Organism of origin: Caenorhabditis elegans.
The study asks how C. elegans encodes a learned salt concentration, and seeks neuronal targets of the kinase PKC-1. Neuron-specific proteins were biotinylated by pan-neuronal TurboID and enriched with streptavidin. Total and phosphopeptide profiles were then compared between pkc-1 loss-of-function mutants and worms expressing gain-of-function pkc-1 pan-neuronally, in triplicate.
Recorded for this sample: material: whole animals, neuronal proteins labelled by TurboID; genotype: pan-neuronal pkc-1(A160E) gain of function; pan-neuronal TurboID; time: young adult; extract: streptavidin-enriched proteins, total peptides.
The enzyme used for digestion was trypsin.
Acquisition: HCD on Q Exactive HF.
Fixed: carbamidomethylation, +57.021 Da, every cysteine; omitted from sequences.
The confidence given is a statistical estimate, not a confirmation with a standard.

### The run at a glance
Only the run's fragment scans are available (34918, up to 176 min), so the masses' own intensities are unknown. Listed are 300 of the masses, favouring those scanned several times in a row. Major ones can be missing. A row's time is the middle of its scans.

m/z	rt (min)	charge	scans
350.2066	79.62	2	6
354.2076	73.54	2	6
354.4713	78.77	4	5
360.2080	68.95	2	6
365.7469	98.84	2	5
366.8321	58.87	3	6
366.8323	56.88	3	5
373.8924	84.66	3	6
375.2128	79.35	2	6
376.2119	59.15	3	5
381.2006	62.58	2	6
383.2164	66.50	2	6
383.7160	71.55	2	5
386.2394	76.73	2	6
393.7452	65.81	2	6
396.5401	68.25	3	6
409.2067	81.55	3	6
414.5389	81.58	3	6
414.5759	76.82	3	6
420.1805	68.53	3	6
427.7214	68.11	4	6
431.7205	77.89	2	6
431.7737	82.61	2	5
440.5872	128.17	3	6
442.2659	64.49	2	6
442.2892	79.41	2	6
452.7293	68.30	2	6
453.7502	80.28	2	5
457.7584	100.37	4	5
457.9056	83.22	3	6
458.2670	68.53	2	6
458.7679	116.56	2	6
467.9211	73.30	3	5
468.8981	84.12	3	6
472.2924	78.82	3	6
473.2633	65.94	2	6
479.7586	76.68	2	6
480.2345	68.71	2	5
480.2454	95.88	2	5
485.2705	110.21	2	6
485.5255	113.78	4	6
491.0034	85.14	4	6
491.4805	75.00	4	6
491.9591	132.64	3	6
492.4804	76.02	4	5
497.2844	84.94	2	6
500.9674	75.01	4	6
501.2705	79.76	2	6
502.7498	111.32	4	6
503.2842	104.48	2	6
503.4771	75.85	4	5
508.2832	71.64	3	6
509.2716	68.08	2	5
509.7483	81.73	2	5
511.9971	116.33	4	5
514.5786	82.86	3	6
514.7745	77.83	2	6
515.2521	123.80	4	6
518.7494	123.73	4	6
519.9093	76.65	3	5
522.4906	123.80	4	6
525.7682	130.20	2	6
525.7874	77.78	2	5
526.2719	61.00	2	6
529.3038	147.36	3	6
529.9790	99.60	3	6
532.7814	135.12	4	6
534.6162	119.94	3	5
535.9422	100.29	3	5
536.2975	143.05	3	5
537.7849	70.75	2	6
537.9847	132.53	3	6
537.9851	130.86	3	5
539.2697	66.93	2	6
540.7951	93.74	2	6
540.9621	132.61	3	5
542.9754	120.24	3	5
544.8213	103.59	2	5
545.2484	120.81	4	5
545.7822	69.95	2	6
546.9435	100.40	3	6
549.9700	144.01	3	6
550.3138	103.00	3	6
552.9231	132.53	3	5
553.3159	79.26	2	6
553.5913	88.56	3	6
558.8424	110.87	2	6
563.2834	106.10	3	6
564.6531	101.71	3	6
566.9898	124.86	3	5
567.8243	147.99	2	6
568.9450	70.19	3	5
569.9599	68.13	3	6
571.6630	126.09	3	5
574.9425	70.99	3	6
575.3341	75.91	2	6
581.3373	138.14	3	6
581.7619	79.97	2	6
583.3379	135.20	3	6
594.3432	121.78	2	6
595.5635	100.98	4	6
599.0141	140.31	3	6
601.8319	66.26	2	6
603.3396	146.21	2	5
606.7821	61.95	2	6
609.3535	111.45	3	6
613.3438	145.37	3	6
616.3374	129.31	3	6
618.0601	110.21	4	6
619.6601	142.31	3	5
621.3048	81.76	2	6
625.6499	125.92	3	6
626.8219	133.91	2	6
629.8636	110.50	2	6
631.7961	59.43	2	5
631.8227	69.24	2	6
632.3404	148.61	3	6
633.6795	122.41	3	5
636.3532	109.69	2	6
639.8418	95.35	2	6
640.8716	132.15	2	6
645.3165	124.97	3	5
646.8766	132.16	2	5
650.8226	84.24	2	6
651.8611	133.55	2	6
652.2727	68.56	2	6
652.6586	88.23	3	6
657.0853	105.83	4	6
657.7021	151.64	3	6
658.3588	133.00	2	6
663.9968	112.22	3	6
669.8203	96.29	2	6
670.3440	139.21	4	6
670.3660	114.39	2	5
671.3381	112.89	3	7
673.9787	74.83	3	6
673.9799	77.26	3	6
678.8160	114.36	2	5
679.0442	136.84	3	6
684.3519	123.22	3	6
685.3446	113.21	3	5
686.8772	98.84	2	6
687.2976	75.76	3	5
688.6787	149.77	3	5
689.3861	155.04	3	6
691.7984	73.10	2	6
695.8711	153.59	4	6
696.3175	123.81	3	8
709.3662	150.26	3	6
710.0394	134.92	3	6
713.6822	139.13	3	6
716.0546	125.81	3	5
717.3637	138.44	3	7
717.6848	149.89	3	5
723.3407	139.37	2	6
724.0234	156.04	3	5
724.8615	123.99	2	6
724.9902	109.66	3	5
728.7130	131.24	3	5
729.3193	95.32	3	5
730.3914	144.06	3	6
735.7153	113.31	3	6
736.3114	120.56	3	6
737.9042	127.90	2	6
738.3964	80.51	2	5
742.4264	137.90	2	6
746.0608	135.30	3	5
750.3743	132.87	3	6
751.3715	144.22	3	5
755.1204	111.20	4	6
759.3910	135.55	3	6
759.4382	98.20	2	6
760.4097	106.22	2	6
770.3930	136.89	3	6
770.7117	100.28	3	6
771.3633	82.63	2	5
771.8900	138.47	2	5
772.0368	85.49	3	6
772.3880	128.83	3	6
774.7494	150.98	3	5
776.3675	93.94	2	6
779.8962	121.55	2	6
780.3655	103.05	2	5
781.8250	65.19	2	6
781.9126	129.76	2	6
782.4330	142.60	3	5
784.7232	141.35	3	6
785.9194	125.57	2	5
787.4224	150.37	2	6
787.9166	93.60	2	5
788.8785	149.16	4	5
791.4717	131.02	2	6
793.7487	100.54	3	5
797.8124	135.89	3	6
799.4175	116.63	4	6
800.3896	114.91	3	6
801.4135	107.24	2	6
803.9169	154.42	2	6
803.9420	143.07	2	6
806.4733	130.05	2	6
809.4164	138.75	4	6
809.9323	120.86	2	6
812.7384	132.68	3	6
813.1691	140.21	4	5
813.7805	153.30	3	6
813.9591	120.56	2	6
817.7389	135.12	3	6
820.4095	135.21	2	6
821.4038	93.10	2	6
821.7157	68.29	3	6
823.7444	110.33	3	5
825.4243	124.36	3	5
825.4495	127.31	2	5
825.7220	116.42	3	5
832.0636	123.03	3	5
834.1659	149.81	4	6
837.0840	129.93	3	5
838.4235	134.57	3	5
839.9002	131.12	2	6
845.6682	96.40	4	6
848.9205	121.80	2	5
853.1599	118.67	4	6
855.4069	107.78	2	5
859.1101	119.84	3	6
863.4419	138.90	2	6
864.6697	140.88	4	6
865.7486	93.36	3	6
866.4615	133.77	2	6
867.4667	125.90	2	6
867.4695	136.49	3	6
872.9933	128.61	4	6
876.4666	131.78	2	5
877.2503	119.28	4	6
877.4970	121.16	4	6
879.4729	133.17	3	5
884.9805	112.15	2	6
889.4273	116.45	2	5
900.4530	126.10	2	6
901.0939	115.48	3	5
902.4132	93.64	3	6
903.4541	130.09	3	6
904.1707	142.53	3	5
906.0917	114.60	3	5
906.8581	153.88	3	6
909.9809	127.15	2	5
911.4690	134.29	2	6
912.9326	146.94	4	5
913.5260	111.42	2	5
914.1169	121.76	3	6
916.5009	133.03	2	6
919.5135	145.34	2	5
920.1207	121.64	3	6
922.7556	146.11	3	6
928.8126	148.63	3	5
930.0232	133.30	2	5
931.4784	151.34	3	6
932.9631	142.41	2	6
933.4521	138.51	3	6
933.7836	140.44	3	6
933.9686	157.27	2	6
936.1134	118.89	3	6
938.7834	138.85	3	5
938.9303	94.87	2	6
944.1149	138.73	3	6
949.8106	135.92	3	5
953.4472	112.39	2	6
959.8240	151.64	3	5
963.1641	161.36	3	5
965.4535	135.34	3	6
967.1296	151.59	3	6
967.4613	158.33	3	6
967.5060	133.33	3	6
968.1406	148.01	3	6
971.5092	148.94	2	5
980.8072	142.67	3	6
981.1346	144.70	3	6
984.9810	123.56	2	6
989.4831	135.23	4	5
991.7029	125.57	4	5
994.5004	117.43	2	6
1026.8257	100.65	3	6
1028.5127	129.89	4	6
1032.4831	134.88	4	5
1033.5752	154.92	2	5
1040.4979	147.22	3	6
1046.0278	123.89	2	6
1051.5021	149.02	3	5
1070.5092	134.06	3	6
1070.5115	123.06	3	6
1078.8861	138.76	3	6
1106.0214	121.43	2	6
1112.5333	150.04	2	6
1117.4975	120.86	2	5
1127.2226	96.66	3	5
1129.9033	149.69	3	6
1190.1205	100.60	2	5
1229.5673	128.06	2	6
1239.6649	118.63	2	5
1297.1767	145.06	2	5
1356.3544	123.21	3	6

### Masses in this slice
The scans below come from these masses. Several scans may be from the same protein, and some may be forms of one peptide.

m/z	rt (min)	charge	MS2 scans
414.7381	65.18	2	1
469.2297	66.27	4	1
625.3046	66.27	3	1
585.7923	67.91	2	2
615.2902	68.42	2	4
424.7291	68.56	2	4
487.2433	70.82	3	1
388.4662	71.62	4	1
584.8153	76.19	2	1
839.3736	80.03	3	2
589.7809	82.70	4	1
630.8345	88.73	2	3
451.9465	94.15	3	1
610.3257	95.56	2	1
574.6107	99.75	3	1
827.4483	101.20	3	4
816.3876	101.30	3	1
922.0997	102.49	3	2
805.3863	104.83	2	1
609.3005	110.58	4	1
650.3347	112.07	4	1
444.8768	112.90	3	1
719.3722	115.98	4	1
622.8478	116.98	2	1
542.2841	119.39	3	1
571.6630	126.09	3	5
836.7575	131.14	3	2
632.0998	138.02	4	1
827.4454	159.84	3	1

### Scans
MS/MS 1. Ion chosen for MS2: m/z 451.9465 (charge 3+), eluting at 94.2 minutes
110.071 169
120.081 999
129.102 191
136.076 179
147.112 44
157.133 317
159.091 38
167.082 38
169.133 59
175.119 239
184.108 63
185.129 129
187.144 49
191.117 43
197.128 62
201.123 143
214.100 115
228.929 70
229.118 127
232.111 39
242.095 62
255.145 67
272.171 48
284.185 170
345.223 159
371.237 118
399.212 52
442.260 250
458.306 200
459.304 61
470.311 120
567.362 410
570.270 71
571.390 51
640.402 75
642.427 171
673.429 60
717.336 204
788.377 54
Candidate sequences:
* TLKPTVFPVVPR: 99%
Protein: Long-chain-fatty-acid--CoA ligase (acs-5, Q9XWD1)
Peak labels: {"Imm-F": 120.081, "y1": 175.119, "a2": 187.144, "b2-H2O": 197.128, "TV internal": 201.123, "y2-NH3": 255.145, "y2": 272.171, "y5²⁺": 284.185, "y3": 371.237, "y4": 470.311, "y5": 567.362, "b6": 640.402}

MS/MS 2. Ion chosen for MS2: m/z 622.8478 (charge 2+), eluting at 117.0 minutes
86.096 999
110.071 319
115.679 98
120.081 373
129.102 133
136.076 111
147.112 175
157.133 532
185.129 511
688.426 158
Candidate sequences:
* LAADWTDIIVK: 85%
* other: 15%
Protein: Actin-related protein 10 (arp-11, Q9GYR2)
Peak labels: {"Imm-L/I": 86.096, "y1-H2O": 129.102, "y1": 147.112, "a2": 157.133, "b2": 185.129, "y6": 688.426}

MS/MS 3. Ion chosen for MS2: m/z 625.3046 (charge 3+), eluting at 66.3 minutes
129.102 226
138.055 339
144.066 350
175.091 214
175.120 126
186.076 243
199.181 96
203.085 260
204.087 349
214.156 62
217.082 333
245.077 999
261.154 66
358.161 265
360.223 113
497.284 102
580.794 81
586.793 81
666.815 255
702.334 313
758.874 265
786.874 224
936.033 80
Candidate sequences:
* DEIIACGGSISHHHGVGK: 90%
Protein: Alkyldihydroxyacetonephosphate synthase (ads-1, O45218)
Peak labels: {"y1-H2O": 129.102, "a2": 217.082, "b2": 245.077, "b3": 358.161, "y4": 360.223, "y5": 497.284, "y12²⁺": 586.793, "y13²⁺": 666.815, "y14²⁺": 702.334, "y15²⁺": 758.874}

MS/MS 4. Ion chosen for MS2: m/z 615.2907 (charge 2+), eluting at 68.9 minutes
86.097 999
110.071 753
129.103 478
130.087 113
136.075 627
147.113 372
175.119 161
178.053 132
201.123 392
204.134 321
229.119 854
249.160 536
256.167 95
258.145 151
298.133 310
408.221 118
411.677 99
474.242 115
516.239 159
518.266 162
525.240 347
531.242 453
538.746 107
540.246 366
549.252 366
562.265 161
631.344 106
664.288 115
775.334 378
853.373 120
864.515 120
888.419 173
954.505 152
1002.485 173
Candidate sequences: none found

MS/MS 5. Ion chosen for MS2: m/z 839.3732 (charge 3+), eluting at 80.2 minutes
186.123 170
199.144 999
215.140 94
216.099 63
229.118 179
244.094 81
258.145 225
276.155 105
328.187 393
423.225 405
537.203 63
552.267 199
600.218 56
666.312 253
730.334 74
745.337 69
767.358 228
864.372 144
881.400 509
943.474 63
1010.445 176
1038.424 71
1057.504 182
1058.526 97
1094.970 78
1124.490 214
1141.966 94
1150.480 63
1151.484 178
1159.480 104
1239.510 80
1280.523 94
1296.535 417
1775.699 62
Candidate sequences:
* VVEIGKDSDNYGDNENTNEFEK: 99%
Protein: TEStin (Human testis-derived transcript) homolog (tes-1, Q17525)
Peak labels: {"GK internal": 186.123, "b2": 199.144, "NT internal": 216.099, "VE internal": 229.118, "NE internal": 244.094, "y2-H2O": 258.145, "y2": 276.155, "b3": 328.187, "y3": 423.225, "y4": 552.267, "y5": 666.312, "y6": 767.358, "y7-NH3": 864.372, "y7": 881.400, "b9": 943.474, "y8": 1010.445, "y18²⁺": 1038.424, "y19²⁺": 1094.970, "y9": 1124.490, "y20-H2O²⁺": 1150.480, "y20²⁺": 1159.480, "y10": 1239.510, "y11": 1296.535, "y15": 1775.699}

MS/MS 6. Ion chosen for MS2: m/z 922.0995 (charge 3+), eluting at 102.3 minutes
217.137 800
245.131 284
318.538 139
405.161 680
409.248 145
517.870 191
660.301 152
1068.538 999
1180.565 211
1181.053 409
Candidate sequences:
* MICPVDESGKYTSEVPDYQGVYVK: 60%
* other: 40%
Protein: Isoleucine--tRNA ligase, cytoplasmic (iars-1, Q21926), if the peptide is right
Peak labels: {"a2": 217.137, "b2": 245.131, "b3": 405.161, "y3": 409.248, "PDYQGV internal": 660.301, "y9": 1068.538, "y21²⁺": 1180.565}

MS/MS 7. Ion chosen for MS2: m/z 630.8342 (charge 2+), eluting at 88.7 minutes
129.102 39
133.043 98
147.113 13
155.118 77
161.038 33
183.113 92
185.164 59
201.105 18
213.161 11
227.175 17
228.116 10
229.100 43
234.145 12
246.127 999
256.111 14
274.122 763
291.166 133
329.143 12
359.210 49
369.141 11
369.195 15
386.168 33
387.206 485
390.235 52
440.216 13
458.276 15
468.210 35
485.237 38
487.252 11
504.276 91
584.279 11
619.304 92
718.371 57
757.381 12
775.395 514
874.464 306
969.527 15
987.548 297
Candidate sequences:
* CLLVGVDNVGSK: 99%
Protein: Large ribosomal subunit protein uL10 (rplp-0, Q93572)
Peak labels: {"y1-H2O": 129.102, "a1": 133.043, "y1": 147.113, "LV-CO internal": 185.164, "LV internal": 213.161, "LL internal": 227.175, "y2": 234.145, "a2": 246.127, "b2-H2O": 256.111, "b2": 274.122, "y3": 291.166, "VDN internal": 329.143, "a3": 359.210, "b3-H2O": 369.195, "GVDN internal": 386.168, "b3": 387.206, "y4": 390.235, "y5-NH3": 487.252, "y5": 504.276, "y6": 619.304, "y7": 718.371, "y8": 775.395, "y9": 874.464, "y10-H2O": 969.527, "y10": 987.548}

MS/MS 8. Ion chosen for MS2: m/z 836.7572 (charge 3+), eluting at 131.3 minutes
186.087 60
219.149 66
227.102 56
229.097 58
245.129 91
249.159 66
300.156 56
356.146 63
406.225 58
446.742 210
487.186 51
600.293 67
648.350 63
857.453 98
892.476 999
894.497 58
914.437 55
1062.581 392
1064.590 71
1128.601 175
Candidate sequences:
* AVETQAAQDYAGQLGIPFLETSAK: 90%
Protein: RAB family (rab-1, Q9UAQ6)
Peak labels: {"GQ internal": 186.087, "PF internal": 245.129, "b3": 300.156, "y4": 406.225, "y8²⁺": 446.742, "b6": 600.293, "y6": 648.350, "y8": 892.476, "b9": 914.437, "y10": 1062.581}

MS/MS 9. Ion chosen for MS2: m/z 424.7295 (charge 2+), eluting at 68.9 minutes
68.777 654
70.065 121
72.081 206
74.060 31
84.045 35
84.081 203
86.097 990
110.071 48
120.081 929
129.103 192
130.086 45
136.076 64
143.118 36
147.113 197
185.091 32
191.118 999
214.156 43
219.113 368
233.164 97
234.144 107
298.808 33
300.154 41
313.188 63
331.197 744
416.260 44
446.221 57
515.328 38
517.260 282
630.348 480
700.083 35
Candidate sequences:
* AFIADPSK: 99%
Protein: Large ribosomal subunit protein uL10 (rplp-0, Q93572)
Peak labels: {"Imm-P": 70.065, "Imm-K-NH3": 84.081, "Imm-L/I": 86.097, "Imm-F": 120.081, "y1-H2O": 129.103, "y1-NH3": 130.086, "y1": 147.113, "PS internal": 185.091, "a2": 191.118, "b2": 219.113, "y2": 234.144, "IAD internal": 300.154, "y3-H2O": 313.188, "y3": 331.197, "y4": 446.221, "y5": 517.260, "y6": 630.348}

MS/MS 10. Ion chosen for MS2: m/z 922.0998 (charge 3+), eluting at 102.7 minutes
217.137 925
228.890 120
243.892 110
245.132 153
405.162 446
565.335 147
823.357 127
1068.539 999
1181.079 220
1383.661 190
Candidate sequences:
* MICPVDESGKYTSEVPDYQGVYVK: 60%
* other: 40%
Protein: Isoleucine--tRNA ligase, cytoplasmic (iars-1, Q21926), if the peptide is right
Peak labels: {"a2": 217.137, "b2": 245.132, "b3": 405.162, "y5": 565.335, "y9": 1068.539, "y12": 1383.661}

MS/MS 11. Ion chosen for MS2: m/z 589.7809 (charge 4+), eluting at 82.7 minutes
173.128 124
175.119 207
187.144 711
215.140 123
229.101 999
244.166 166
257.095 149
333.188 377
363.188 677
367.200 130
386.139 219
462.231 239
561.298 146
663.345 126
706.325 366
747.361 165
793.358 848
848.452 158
Candidate sequences:
* TLKYDNEGSTFDHSSIVEGTR: 90%
Protein: Replication protein A C-terminal domain-containing protein (rpa-2, Q95Y97)
Peak labels: {"y1": 175.119, "a2": 187.144, "b2": 215.140, "y3": 333.188, "y4": 462.231, "y5": 561.298, "y8": 848.452}

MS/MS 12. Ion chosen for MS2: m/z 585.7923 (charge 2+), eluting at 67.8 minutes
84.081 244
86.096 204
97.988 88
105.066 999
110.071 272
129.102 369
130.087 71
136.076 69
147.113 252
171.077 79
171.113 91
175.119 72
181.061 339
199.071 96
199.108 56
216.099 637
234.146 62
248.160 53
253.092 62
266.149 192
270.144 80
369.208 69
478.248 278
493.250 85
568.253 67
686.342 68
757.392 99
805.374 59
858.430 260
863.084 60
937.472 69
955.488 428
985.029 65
Candidate sequences:
* SQPTAVYNYK: 99%
Protein: TEStin (Human testis-derived transcript) homolog (tes-1, Q17525)
Peak labels: {"Imm-K-NH3": 84.081, "y1-H2O": 129.102, "y1-NH3": 130.087, "Imm-Y": 136.076, "y1": 147.113, "b2-NH3": 199.071, "b2": 216.099, "PTA internal": 270.144, "y8²⁺": 478.248, "y5": 686.342, "y6": 757.392, "y7": 858.430, "y8-H2O": 937.472, "y8": 955.488}

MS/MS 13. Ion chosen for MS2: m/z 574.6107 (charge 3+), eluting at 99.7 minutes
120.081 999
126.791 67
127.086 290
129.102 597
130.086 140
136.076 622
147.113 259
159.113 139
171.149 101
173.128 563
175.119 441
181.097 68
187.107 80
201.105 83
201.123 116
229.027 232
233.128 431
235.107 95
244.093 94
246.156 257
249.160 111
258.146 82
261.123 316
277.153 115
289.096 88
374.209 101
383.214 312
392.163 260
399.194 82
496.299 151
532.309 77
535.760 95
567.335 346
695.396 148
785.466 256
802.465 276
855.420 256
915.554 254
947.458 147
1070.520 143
Candidate sequences:
* MPYLFSQCQAIHAR: 99%
Protein: Peptidase M1 leukotriene A4 hydrolase/aminopeptidase C-terminal domain-containing protein (ltah-1.2, O44183)
Peak labels: {"Imm-F": 120.081, "Imm-Y": 136.076, "y1": 175.119, "a2": 201.105, "PY-CO internal": 233.128, "FS internal": 235.107, "y2": 246.156, "YL-CO internal": 249.160, "PY internal": 261.123, "YL internal": 277.153, "QC internal": 289.096, "PYL internal": 374.209, "y3": 383.214, "b3": 392.163, "y4": 496.299, "y9²⁺": 535.760, "y5": 567.335, "y6": 695.396, "y7": 855.420, "y9": 1070.520}

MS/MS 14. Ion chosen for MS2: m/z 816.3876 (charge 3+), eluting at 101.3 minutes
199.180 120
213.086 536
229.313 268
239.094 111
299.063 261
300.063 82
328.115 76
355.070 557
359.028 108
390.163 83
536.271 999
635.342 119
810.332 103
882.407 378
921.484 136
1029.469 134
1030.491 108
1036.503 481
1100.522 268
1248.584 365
Candidate sequences:
* LIQDHTNVDPDVAFSCVPYEK: 90%
Protein: Peptidase M1 leukotriene A4 hydrolase/aminopeptidase C-terminal domain-containing protein (ltah-1.2, O44183)
Peak labels: {"a2": 199.180, "DP internal": 213.086, "DPD internal": 328.115, "y4": 536.271, "y5": 635.342, "y7": 882.407, "b8": 921.484, "y8": 1029.469, "b9": 1036.503, "y9": 1100.522, "b11": 1248.584}

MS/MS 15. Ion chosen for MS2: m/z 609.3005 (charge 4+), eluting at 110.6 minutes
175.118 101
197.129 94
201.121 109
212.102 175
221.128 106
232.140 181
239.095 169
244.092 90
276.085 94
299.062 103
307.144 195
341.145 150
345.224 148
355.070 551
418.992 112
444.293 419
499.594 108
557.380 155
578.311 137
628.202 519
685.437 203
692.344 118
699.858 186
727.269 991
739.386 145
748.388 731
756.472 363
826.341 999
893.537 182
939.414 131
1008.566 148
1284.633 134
Candidate sequences:
* MDEHDVVLPNEFDHAQIVIGR: 99%
Protein: TEStin (Human testis-derived transcript) homolog (tes-1, Q17525)
Peak labels: {"y1": 175.118, "PN internal": 212.102, "y2": 232.140, "NE internal": 244.092, "PNE internal": 341.145, "y3": 345.224, "y4": 444.293, "y5": 557.380, "y10²⁺": 578.311, "b5": 628.202, "y6": 685.437, "y12²⁺": 699.858, "b6": 727.269, "y13-H2O²⁺": 739.386, "y13²⁺": 748.388, "y7": 756.472, "b7": 826.341, "y8": 893.537, "b8": 939.414, "y9": 1008.566}

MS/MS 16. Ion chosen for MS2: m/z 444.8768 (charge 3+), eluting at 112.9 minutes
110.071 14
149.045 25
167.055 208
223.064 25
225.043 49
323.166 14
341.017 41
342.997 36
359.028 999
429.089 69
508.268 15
Candidate sequences:
* CEGLDLHFWR: 60%
* other: 40%
Protein: TEStin (Human testis-derived transcript) homolog (tes-1, Q17525), if the peptide is right
Peak labels: {"Imm-H": 110.071, "y4²⁺": 323.166, "y3": 508.268}

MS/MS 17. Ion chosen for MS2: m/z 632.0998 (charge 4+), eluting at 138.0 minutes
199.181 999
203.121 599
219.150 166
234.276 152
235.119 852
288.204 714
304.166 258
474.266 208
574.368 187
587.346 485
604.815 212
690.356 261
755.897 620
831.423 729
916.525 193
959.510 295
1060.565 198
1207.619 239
Candidate sequences:
* LLPHIVENVGFVFTKEDLGEIR: 90%
Protein: Large ribosomal subunit protein uL10 (rplp-0, Q93572)
Peak labels: {"a2": 199.181, "PH internal": 235.119, "y2": 288.204, "VGF internal": 304.166, "y4": 474.266, "b5": 574.368, "y5": 587.346, "PHIVEN internal": 690.356, "y13²⁺": 755.897, "y7": 831.423, "b8": 916.525, "y8": 959.510, "y9": 1060.565, "y10": 1207.619}

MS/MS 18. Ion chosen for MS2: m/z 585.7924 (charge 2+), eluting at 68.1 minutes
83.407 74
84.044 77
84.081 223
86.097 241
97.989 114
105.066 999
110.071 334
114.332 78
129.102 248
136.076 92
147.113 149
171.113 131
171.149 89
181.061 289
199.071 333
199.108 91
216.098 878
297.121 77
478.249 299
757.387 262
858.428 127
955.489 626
Same precursor as scan 12 and at about the same time. Recurring here: scan 12's b2, y1, y6, y7, y8 and y8²⁺.
Candidate sequences:
* SQPTAVYNYK: 90%
Protein: TEStin (Human testis-derived transcript) homolog (tes-1, Q17525)
Peak labels: {"Imm-Q-NH3": 84.044, "Imm-K-NH3": 84.081, "y1-H2O": 129.102, "Imm-Y": 136.076, "y1": 147.113, "AV internal": 171.113, "b2-NH3": 199.071, "PT internal": 199.108, "b2": 216.098, "y8²⁺": 478.249, "y6": 757.387, "y7": 858.428, "y8": 955.489}

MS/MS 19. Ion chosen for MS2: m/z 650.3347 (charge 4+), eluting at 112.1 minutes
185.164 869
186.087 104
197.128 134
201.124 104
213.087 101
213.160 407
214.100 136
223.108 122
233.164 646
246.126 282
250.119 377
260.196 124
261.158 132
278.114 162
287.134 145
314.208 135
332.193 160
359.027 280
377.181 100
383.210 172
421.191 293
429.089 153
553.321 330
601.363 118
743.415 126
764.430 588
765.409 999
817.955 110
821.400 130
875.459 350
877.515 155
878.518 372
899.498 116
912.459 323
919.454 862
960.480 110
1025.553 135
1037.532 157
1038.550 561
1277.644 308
Candidate sequences:
* VITANYVPVNSYHDLFPDAVHAR: 90%
Protein: RRM domain-containing protein (rbm-39, Q9N368)
Peak labels: {"a2": 185.164, "AN internal": 186.087, "VP internal": 197.128, "PD internal": 213.087, "b2": 213.160, "NY-CO internal": 250.119, "NY internal": 278.114, "TAN internal": 287.134, "b3": 314.208, "NYV internal": 377.181, "y3": 383.210, "y5": 553.321, "b7-H2O": 743.415, "y7": 765.409, "y14²⁺": 821.400, "y8": 912.459, "y16²⁺": 919.454, "y17-NH3²⁺": 960.480, "y9": 1025.553, "y11": 1277.644}
Likely interfering peptide: LFCIYVAVGQK, charge 2, m/z 649.35; its peaks: b2 261.158, y3 332.193, b3 421.191, y6 601.363, y7 764.430, y8 877.515

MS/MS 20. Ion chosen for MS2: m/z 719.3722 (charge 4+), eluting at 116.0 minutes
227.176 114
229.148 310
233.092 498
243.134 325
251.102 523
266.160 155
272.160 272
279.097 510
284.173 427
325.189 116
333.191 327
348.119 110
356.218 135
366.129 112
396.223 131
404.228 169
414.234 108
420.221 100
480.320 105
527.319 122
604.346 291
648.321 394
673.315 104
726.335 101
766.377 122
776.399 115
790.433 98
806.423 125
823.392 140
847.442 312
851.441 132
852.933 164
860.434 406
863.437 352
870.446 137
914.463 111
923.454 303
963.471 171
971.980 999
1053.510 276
Candidate sequences:
* AASLALLEYPSLNSTTDEKMENVIHK: 90%
Protein: Lipoamide acyltransferase component of branched-chain alpha-keto acid dehydrogenase complex, mitochondrial (dbt-1, Q23571)
Peak labels: {"y2-H2O": 266.160, "ASL internal": 272.160, "y2": 284.173, "b4-H2O": 325.189, "LLE internal": 356.218, "b5-H2O": 396.223, "b5": 414.234, "b6": 527.319, "y17³⁺": 648.321, "y13²⁺": 766.377, "y14²⁺": 823.392, "y7": 870.446, "y16²⁺": 923.454, "y17-NH3²⁺": 963.471, "y17²⁺": 971.980, "y18²⁺": 1053.510}

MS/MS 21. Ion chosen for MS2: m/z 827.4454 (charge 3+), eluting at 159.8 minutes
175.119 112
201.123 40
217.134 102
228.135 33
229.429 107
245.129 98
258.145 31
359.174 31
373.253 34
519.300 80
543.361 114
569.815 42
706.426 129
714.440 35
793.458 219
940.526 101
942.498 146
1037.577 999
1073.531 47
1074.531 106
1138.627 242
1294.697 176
Candidate sequences:
* VGASESALLNMLGVTPFSYGLVVR: 99%
Protein: Large ribosomal subunit protein uL10 (rplp-0, Q93572)
Peak labels: {"y1": 175.119, "VT internal": 201.123, "PF-CO internal": 217.134, "b3": 228.135, "PF internal": 245.129, "GVT internal": 258.145, "LNM internal": 359.174, "y3": 373.253, "y9²⁺": 519.300, "y5": 543.361, "y10²⁺": 569.815, "y6": 706.426, "y7": 793.458, "y8": 940.526, "b10": 942.498, "y9": 1037.577, "b11": 1073.531, "y10": 1138.627}

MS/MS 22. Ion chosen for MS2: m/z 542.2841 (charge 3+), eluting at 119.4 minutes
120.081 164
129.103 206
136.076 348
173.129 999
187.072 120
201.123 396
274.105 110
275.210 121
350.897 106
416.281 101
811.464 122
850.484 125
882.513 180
Candidate sequences:
* SGEQPLYLEWFKK: 90%
Protein: Uncharacterized protein ZK1307.1 (ZK1307.1, Q09359)
Peak labels: {"Imm-F": 120.081, "y1-H2O": 129.103, "Imm-Y": 136.076, "b3": 274.105, "y2": 275.210, "y6": 850.484}

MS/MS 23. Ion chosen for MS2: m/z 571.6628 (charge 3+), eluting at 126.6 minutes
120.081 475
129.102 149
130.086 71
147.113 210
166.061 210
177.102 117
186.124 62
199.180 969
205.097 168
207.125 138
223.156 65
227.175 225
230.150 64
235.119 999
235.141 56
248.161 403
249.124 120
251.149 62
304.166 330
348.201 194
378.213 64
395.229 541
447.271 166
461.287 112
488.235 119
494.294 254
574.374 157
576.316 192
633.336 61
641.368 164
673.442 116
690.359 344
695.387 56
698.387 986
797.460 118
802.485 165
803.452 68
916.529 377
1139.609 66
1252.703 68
Relative to scan 17, the neutral mass is about 812.40 Da lighter. The peaks in common include that scan's b5 and b8. Moved by the same mass: scan 17's y9 to 248.161 (y2 here).
Candidate sequences:
* LLPHIVENVGFVFTK: 99%
Protein: Large ribosomal subunit protein uL10 (rplp-0, Q93572)
Peak labels: {"Imm-F": 120.081, "y1-H2O": 129.102, "y1-NH3": 130.086, "y1": 147.113, "GF-CO internal": 177.102, "a2": 199.180, "GF internal": 205.097, "PH-CO internal": 207.125, "HI-CO internal": 223.156, "b2": 227.175, "y2-H2O": 230.150, "PH internal": 235.119, "y2": 248.161, "FT internal": 249.124, "HI internal": 251.149, "VGF internal": 304.166, "LPH internal": 348.201, "y3": 395.229, "PHIV internal": 447.271, "b4": 461.287, "y4": 494.294, "b5": 574.374, "PHIVE internal": 576.316, "y5": 641.368, "b6": 673.442, "PHIVEN internal": 690.359, "y12²⁺": 695.387, "y6": 698.387, "y7": 797.460, "b7": 802.485, "b8": 916.529, "y10": 1139.609, "y11": 1252.703}

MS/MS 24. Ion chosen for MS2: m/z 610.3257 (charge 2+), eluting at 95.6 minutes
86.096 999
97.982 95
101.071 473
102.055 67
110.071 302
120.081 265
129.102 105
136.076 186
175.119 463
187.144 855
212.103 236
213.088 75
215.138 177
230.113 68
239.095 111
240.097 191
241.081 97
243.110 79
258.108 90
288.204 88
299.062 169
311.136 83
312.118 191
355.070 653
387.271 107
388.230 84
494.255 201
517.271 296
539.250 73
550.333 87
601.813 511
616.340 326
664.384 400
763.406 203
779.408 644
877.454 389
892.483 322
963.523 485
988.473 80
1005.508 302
Candidate sequences:
* TLQNFVENVR: 99%
Protein: TEStin (Human testis-derived transcript) homolog (tes-1, Q17525)
Peak labels: {"Imm-L/I": 86.096, "Imm-Q": 101.071, "Imm-E": 102.055, "Imm-F": 120.081, "y1": 175.119, "a2": 187.144, "b2": 215.138, "QN internal": 243.110, "y3": 388.230, "y8-H2O²⁺": 494.255, "y4": 517.271, "p-NH3²⁺": 601.813, "y5": 616.340, "y6": 763.406, "y7": 877.454, "y8": 1005.508}

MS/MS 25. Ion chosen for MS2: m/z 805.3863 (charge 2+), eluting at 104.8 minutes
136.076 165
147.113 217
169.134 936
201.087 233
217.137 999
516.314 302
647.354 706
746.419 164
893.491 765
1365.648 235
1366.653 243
Candidate sequences:
* LMDNDQFVMGQALK: 90%
Protein: Alkyldihydroxyacetonephosphate synthase (ads-1, O45218)
Peak labels: {"y1": 147.113, "a2": 217.137, "y5": 516.314, "y6": 647.354, "y7": 746.419, "y8": 893.491, "y12": 1365.648, "y12 M+1": 1366.653}

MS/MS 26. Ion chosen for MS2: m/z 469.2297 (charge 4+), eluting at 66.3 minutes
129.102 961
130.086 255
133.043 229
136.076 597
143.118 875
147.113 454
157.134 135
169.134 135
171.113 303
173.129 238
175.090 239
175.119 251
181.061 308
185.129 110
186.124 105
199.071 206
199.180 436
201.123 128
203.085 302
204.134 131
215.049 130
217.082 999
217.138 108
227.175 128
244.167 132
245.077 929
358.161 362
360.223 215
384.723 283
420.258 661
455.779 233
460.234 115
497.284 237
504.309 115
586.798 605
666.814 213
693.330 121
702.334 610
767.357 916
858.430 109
The same neutral mass as scan 3, in a different charge state and at about the same time. The peaks in common include scan 3's b2, b3, y4, y5, y12²⁺, y13²⁺ and y14²⁺.
Candidate sequences:
* DEIIACGGSISHHHGVGK: 99%
Protein: Alkyldihydroxyacetonephosphate synthase (ads-1, O45218)
Peak labels: {"y1-H2O": 129.102, "y1-NH3": 130.086, "Imm-C(cam)": 133.043, "y1": 147.113, "y2-H2O": 186.124, "y2": 204.134, "a2": 217.082, "b2": 245.077, "b3": 358.161, "y4": 360.223, "y5": 497.284, "y12²⁺": 586.798, "y13²⁺": 666.814, "y14-H2O²⁺": 693.330, "y14²⁺": 702.334, "y8": 858.430}

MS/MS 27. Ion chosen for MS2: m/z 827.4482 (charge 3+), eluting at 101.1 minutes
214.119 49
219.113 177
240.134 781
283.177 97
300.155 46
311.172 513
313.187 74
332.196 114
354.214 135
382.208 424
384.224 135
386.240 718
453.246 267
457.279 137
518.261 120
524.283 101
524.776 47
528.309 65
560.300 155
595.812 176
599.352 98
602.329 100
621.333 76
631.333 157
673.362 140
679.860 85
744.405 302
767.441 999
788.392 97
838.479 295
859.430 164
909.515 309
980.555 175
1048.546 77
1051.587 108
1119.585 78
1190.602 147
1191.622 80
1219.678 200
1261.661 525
Candidate sequences:
* AFIADPSKFAAAAPAAAAAPAAAAPAAK: 99%
Protein: Large ribosomal subunit protein uL10 (rplp-0, Q93572)
Peak labels: {"AAA internal": 214.119, "b2": 219.113, "AAP internal": 240.134, "IAD internal": 300.155, "AAAP internal": 311.172, "PSK internal": 313.187, "b3": 332.196, "PAAAA internal": 382.208, "y9²⁺": 384.224, "y4": 386.240, "PAAAAA internal": 453.246, "y5": 457.279, "b5": 518.261, "b10²⁺": 524.776, "y6": 528.309, "b11²⁺": 560.300, "b12²⁺": 595.812, "y7": 599.352, "PSKFAA internal": 602.329, "b13²⁺": 631.333, "b14²⁺": 679.860, "y9": 767.441, "y10": 838.479, "y11": 909.515, "y12": 980.555, "b10": 1048.546, "y13": 1051.587, "b11": 1119.585, "y15": 1219.678, "b13": 1261.661}

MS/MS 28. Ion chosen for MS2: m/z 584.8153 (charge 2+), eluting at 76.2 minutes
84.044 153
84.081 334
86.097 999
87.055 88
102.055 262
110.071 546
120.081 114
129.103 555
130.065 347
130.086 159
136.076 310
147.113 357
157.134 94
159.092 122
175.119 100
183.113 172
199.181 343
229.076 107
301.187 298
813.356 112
Candidate sequences: none found

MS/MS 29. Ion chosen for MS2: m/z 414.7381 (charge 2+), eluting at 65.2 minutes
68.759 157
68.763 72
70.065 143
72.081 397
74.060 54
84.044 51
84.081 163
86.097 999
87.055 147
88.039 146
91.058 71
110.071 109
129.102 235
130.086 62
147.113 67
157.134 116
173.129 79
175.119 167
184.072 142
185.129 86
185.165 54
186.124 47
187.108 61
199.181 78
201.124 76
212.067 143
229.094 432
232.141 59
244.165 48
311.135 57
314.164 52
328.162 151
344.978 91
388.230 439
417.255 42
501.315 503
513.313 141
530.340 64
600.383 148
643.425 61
Candidate sequences:
* NNVIGVGR: 99%
Protein: TEStin (Human testis-derived transcript) homolog (tes-1, Q17525)
Peak labels: {"Imm-V": 72.081, "Imm-L/I": 86.097, "a1": 87.055, "y1": 175.119, "b2-NH3": 212.067, "b2": 229.094, "y2": 232.141, "b3-NH3": 311.135, "b3": 328.162, "y4": 388.230, "y5": 501.315, "y6": 600.383}

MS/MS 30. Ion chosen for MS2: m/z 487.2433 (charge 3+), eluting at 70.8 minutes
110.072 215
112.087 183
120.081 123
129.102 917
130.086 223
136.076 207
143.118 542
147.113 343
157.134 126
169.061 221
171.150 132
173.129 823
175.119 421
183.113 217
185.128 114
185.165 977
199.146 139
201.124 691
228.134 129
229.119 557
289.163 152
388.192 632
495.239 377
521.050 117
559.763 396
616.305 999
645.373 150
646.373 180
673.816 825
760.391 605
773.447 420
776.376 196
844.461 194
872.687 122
Candidate sequences:
* IDLEVDSNRENR: 99%
Protein: RRM domain-containing protein (rbm-39, Q9N368)
Peak labels: {"Imm-R-NH3": 112.087, "y1": 175.119, "a2": 201.124, "b2": 229.119, "y2": 289.163, "y6²⁺": 388.192, "y8²⁺": 495.239, "y9²⁺": 559.763, "y10²⁺": 616.305, "y11²⁺": 673.816}

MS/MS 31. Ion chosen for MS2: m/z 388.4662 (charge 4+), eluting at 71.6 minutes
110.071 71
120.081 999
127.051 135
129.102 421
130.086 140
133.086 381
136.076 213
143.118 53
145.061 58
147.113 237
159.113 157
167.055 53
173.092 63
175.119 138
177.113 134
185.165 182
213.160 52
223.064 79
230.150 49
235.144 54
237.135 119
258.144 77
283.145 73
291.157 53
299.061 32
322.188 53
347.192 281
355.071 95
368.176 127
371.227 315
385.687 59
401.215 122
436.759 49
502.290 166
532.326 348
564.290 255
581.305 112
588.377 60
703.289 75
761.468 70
Candidate sequences:
* KQSGFGGQTKPIFR: 90%
Protein: Large ribosomal subunit protein eL42 (rpl-36A, P48166)
Peak labels: {"b2-H2O²⁺": 120.081, "y1": 175.119, "y2": 322.188, "b4": 401.215, "y7-NH3²⁺": 436.759, "y9²⁺": 502.290, "y4": 532.326, "y6": 761.468}

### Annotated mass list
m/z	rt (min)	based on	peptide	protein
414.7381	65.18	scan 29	NNVIGVGR	tes-1
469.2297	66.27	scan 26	DEIIACGGSISHHHGVGK	ads-1
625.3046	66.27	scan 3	DEIIACGGSISHHHGVGK	ads-1
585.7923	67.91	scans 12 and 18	SQPTAVYNYK	tes-1
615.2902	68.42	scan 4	unlabelled	-
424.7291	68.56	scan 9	AFIADPSK	rplp-0
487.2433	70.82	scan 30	IDLEVDSNRENR	rbm-39
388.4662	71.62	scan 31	KQSGFGGQTKPIFR	rpl-36A
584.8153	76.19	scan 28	unlabelled	-
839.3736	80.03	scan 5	VVEIGKDSDNYGDNENTNEFEK	tes-1
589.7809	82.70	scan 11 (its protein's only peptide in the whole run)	TLKYDNEGSTFDHSSIVEGTR	rpa-2 (rests on one peptide)
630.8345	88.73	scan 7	CLLVGVDNVGSK	rplp-0
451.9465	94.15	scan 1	TLKPTVFPVVPR	acs-5
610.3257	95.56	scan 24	TLQNFVENVR	tes-1
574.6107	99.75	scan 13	MPYLFSQCQAIHAR	ltah-1.2
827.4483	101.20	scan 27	AFIADPSKFAAAAPAAAAAPAAAAPAAK	rplp-0
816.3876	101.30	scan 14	LIQDHTNVDPDVAFSCVPYEK	ltah-1.2
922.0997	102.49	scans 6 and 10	MICPVDESGKYTSEVPDYQGVYVK (uncertain)	iars-1, if the peptide is right
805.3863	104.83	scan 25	LMDNDQFVMGQALK	ads-1
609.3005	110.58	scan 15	MDEHDVVLPNEFDHAQIVIGR	tes-1
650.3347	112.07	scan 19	VITANYVPVNSYHDLFPDAVHAR	rbm-39
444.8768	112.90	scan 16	CEGLDLHFWR (uncertain)	tes-1, if the peptide is right
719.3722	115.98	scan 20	AASLALLEYPSLNSTTDEKMENVIHK	dbt-1
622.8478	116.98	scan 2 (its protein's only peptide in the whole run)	LAADWTDIIVK	arp-11 (rests on one peptide)
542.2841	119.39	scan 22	SGEQPLYLEWFKK	ZK1307.1
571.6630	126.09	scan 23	LLPHIVENVGFVFTK	rplp-0
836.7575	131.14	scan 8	AVETQAAQDYAGQLGIPFLETSAK	rab-1
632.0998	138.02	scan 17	LLPHIVENVGFVFTKEDLGEIR	rplp-0
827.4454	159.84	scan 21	VGASESALLNMLGVTPFSYGLVVR	rplp-0

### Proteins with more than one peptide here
- Scans 3, 25 and 26: 2 peptides of Alkyldihydroxyacetonephosphate synthase (ads-1, O45218). These scans cover residues 349-362 and 533-550 of its 597 residues.
- Scans 5, 12, 15, 18, 24 and 29: 5 peptides of TEStin (Human testis-derived transcript) homolog (tes-1, Q17525). These scans cover residues 69-89, 125-134 and 217-256 of its 465 residues. Scan 16 may belong here too.
- Scans 7, 9, 17, 21, 23 and 27: 6 peptides of Large ribosomal subunit protein uL10 (rplp-0, Q93572). These scans cover residues 27-38, 78-99, 167-190 and 267-294 of its 312 residues.
- Scans 13 and 14: 2 peptides of Peptidase M1 leukotriene A4 hydrolase/aminopeptidase C-terminal domain-containing protein (ltah-1.2, O44183). These scans cover residues 135-148 and 371-391 of its 625 residues.
- Scans 19 and 30: 2 peptides of RRM domain-containing protein (rbm-39, Q9N368). These scans cover residues 301-312 and 498-520 of its 580 residues.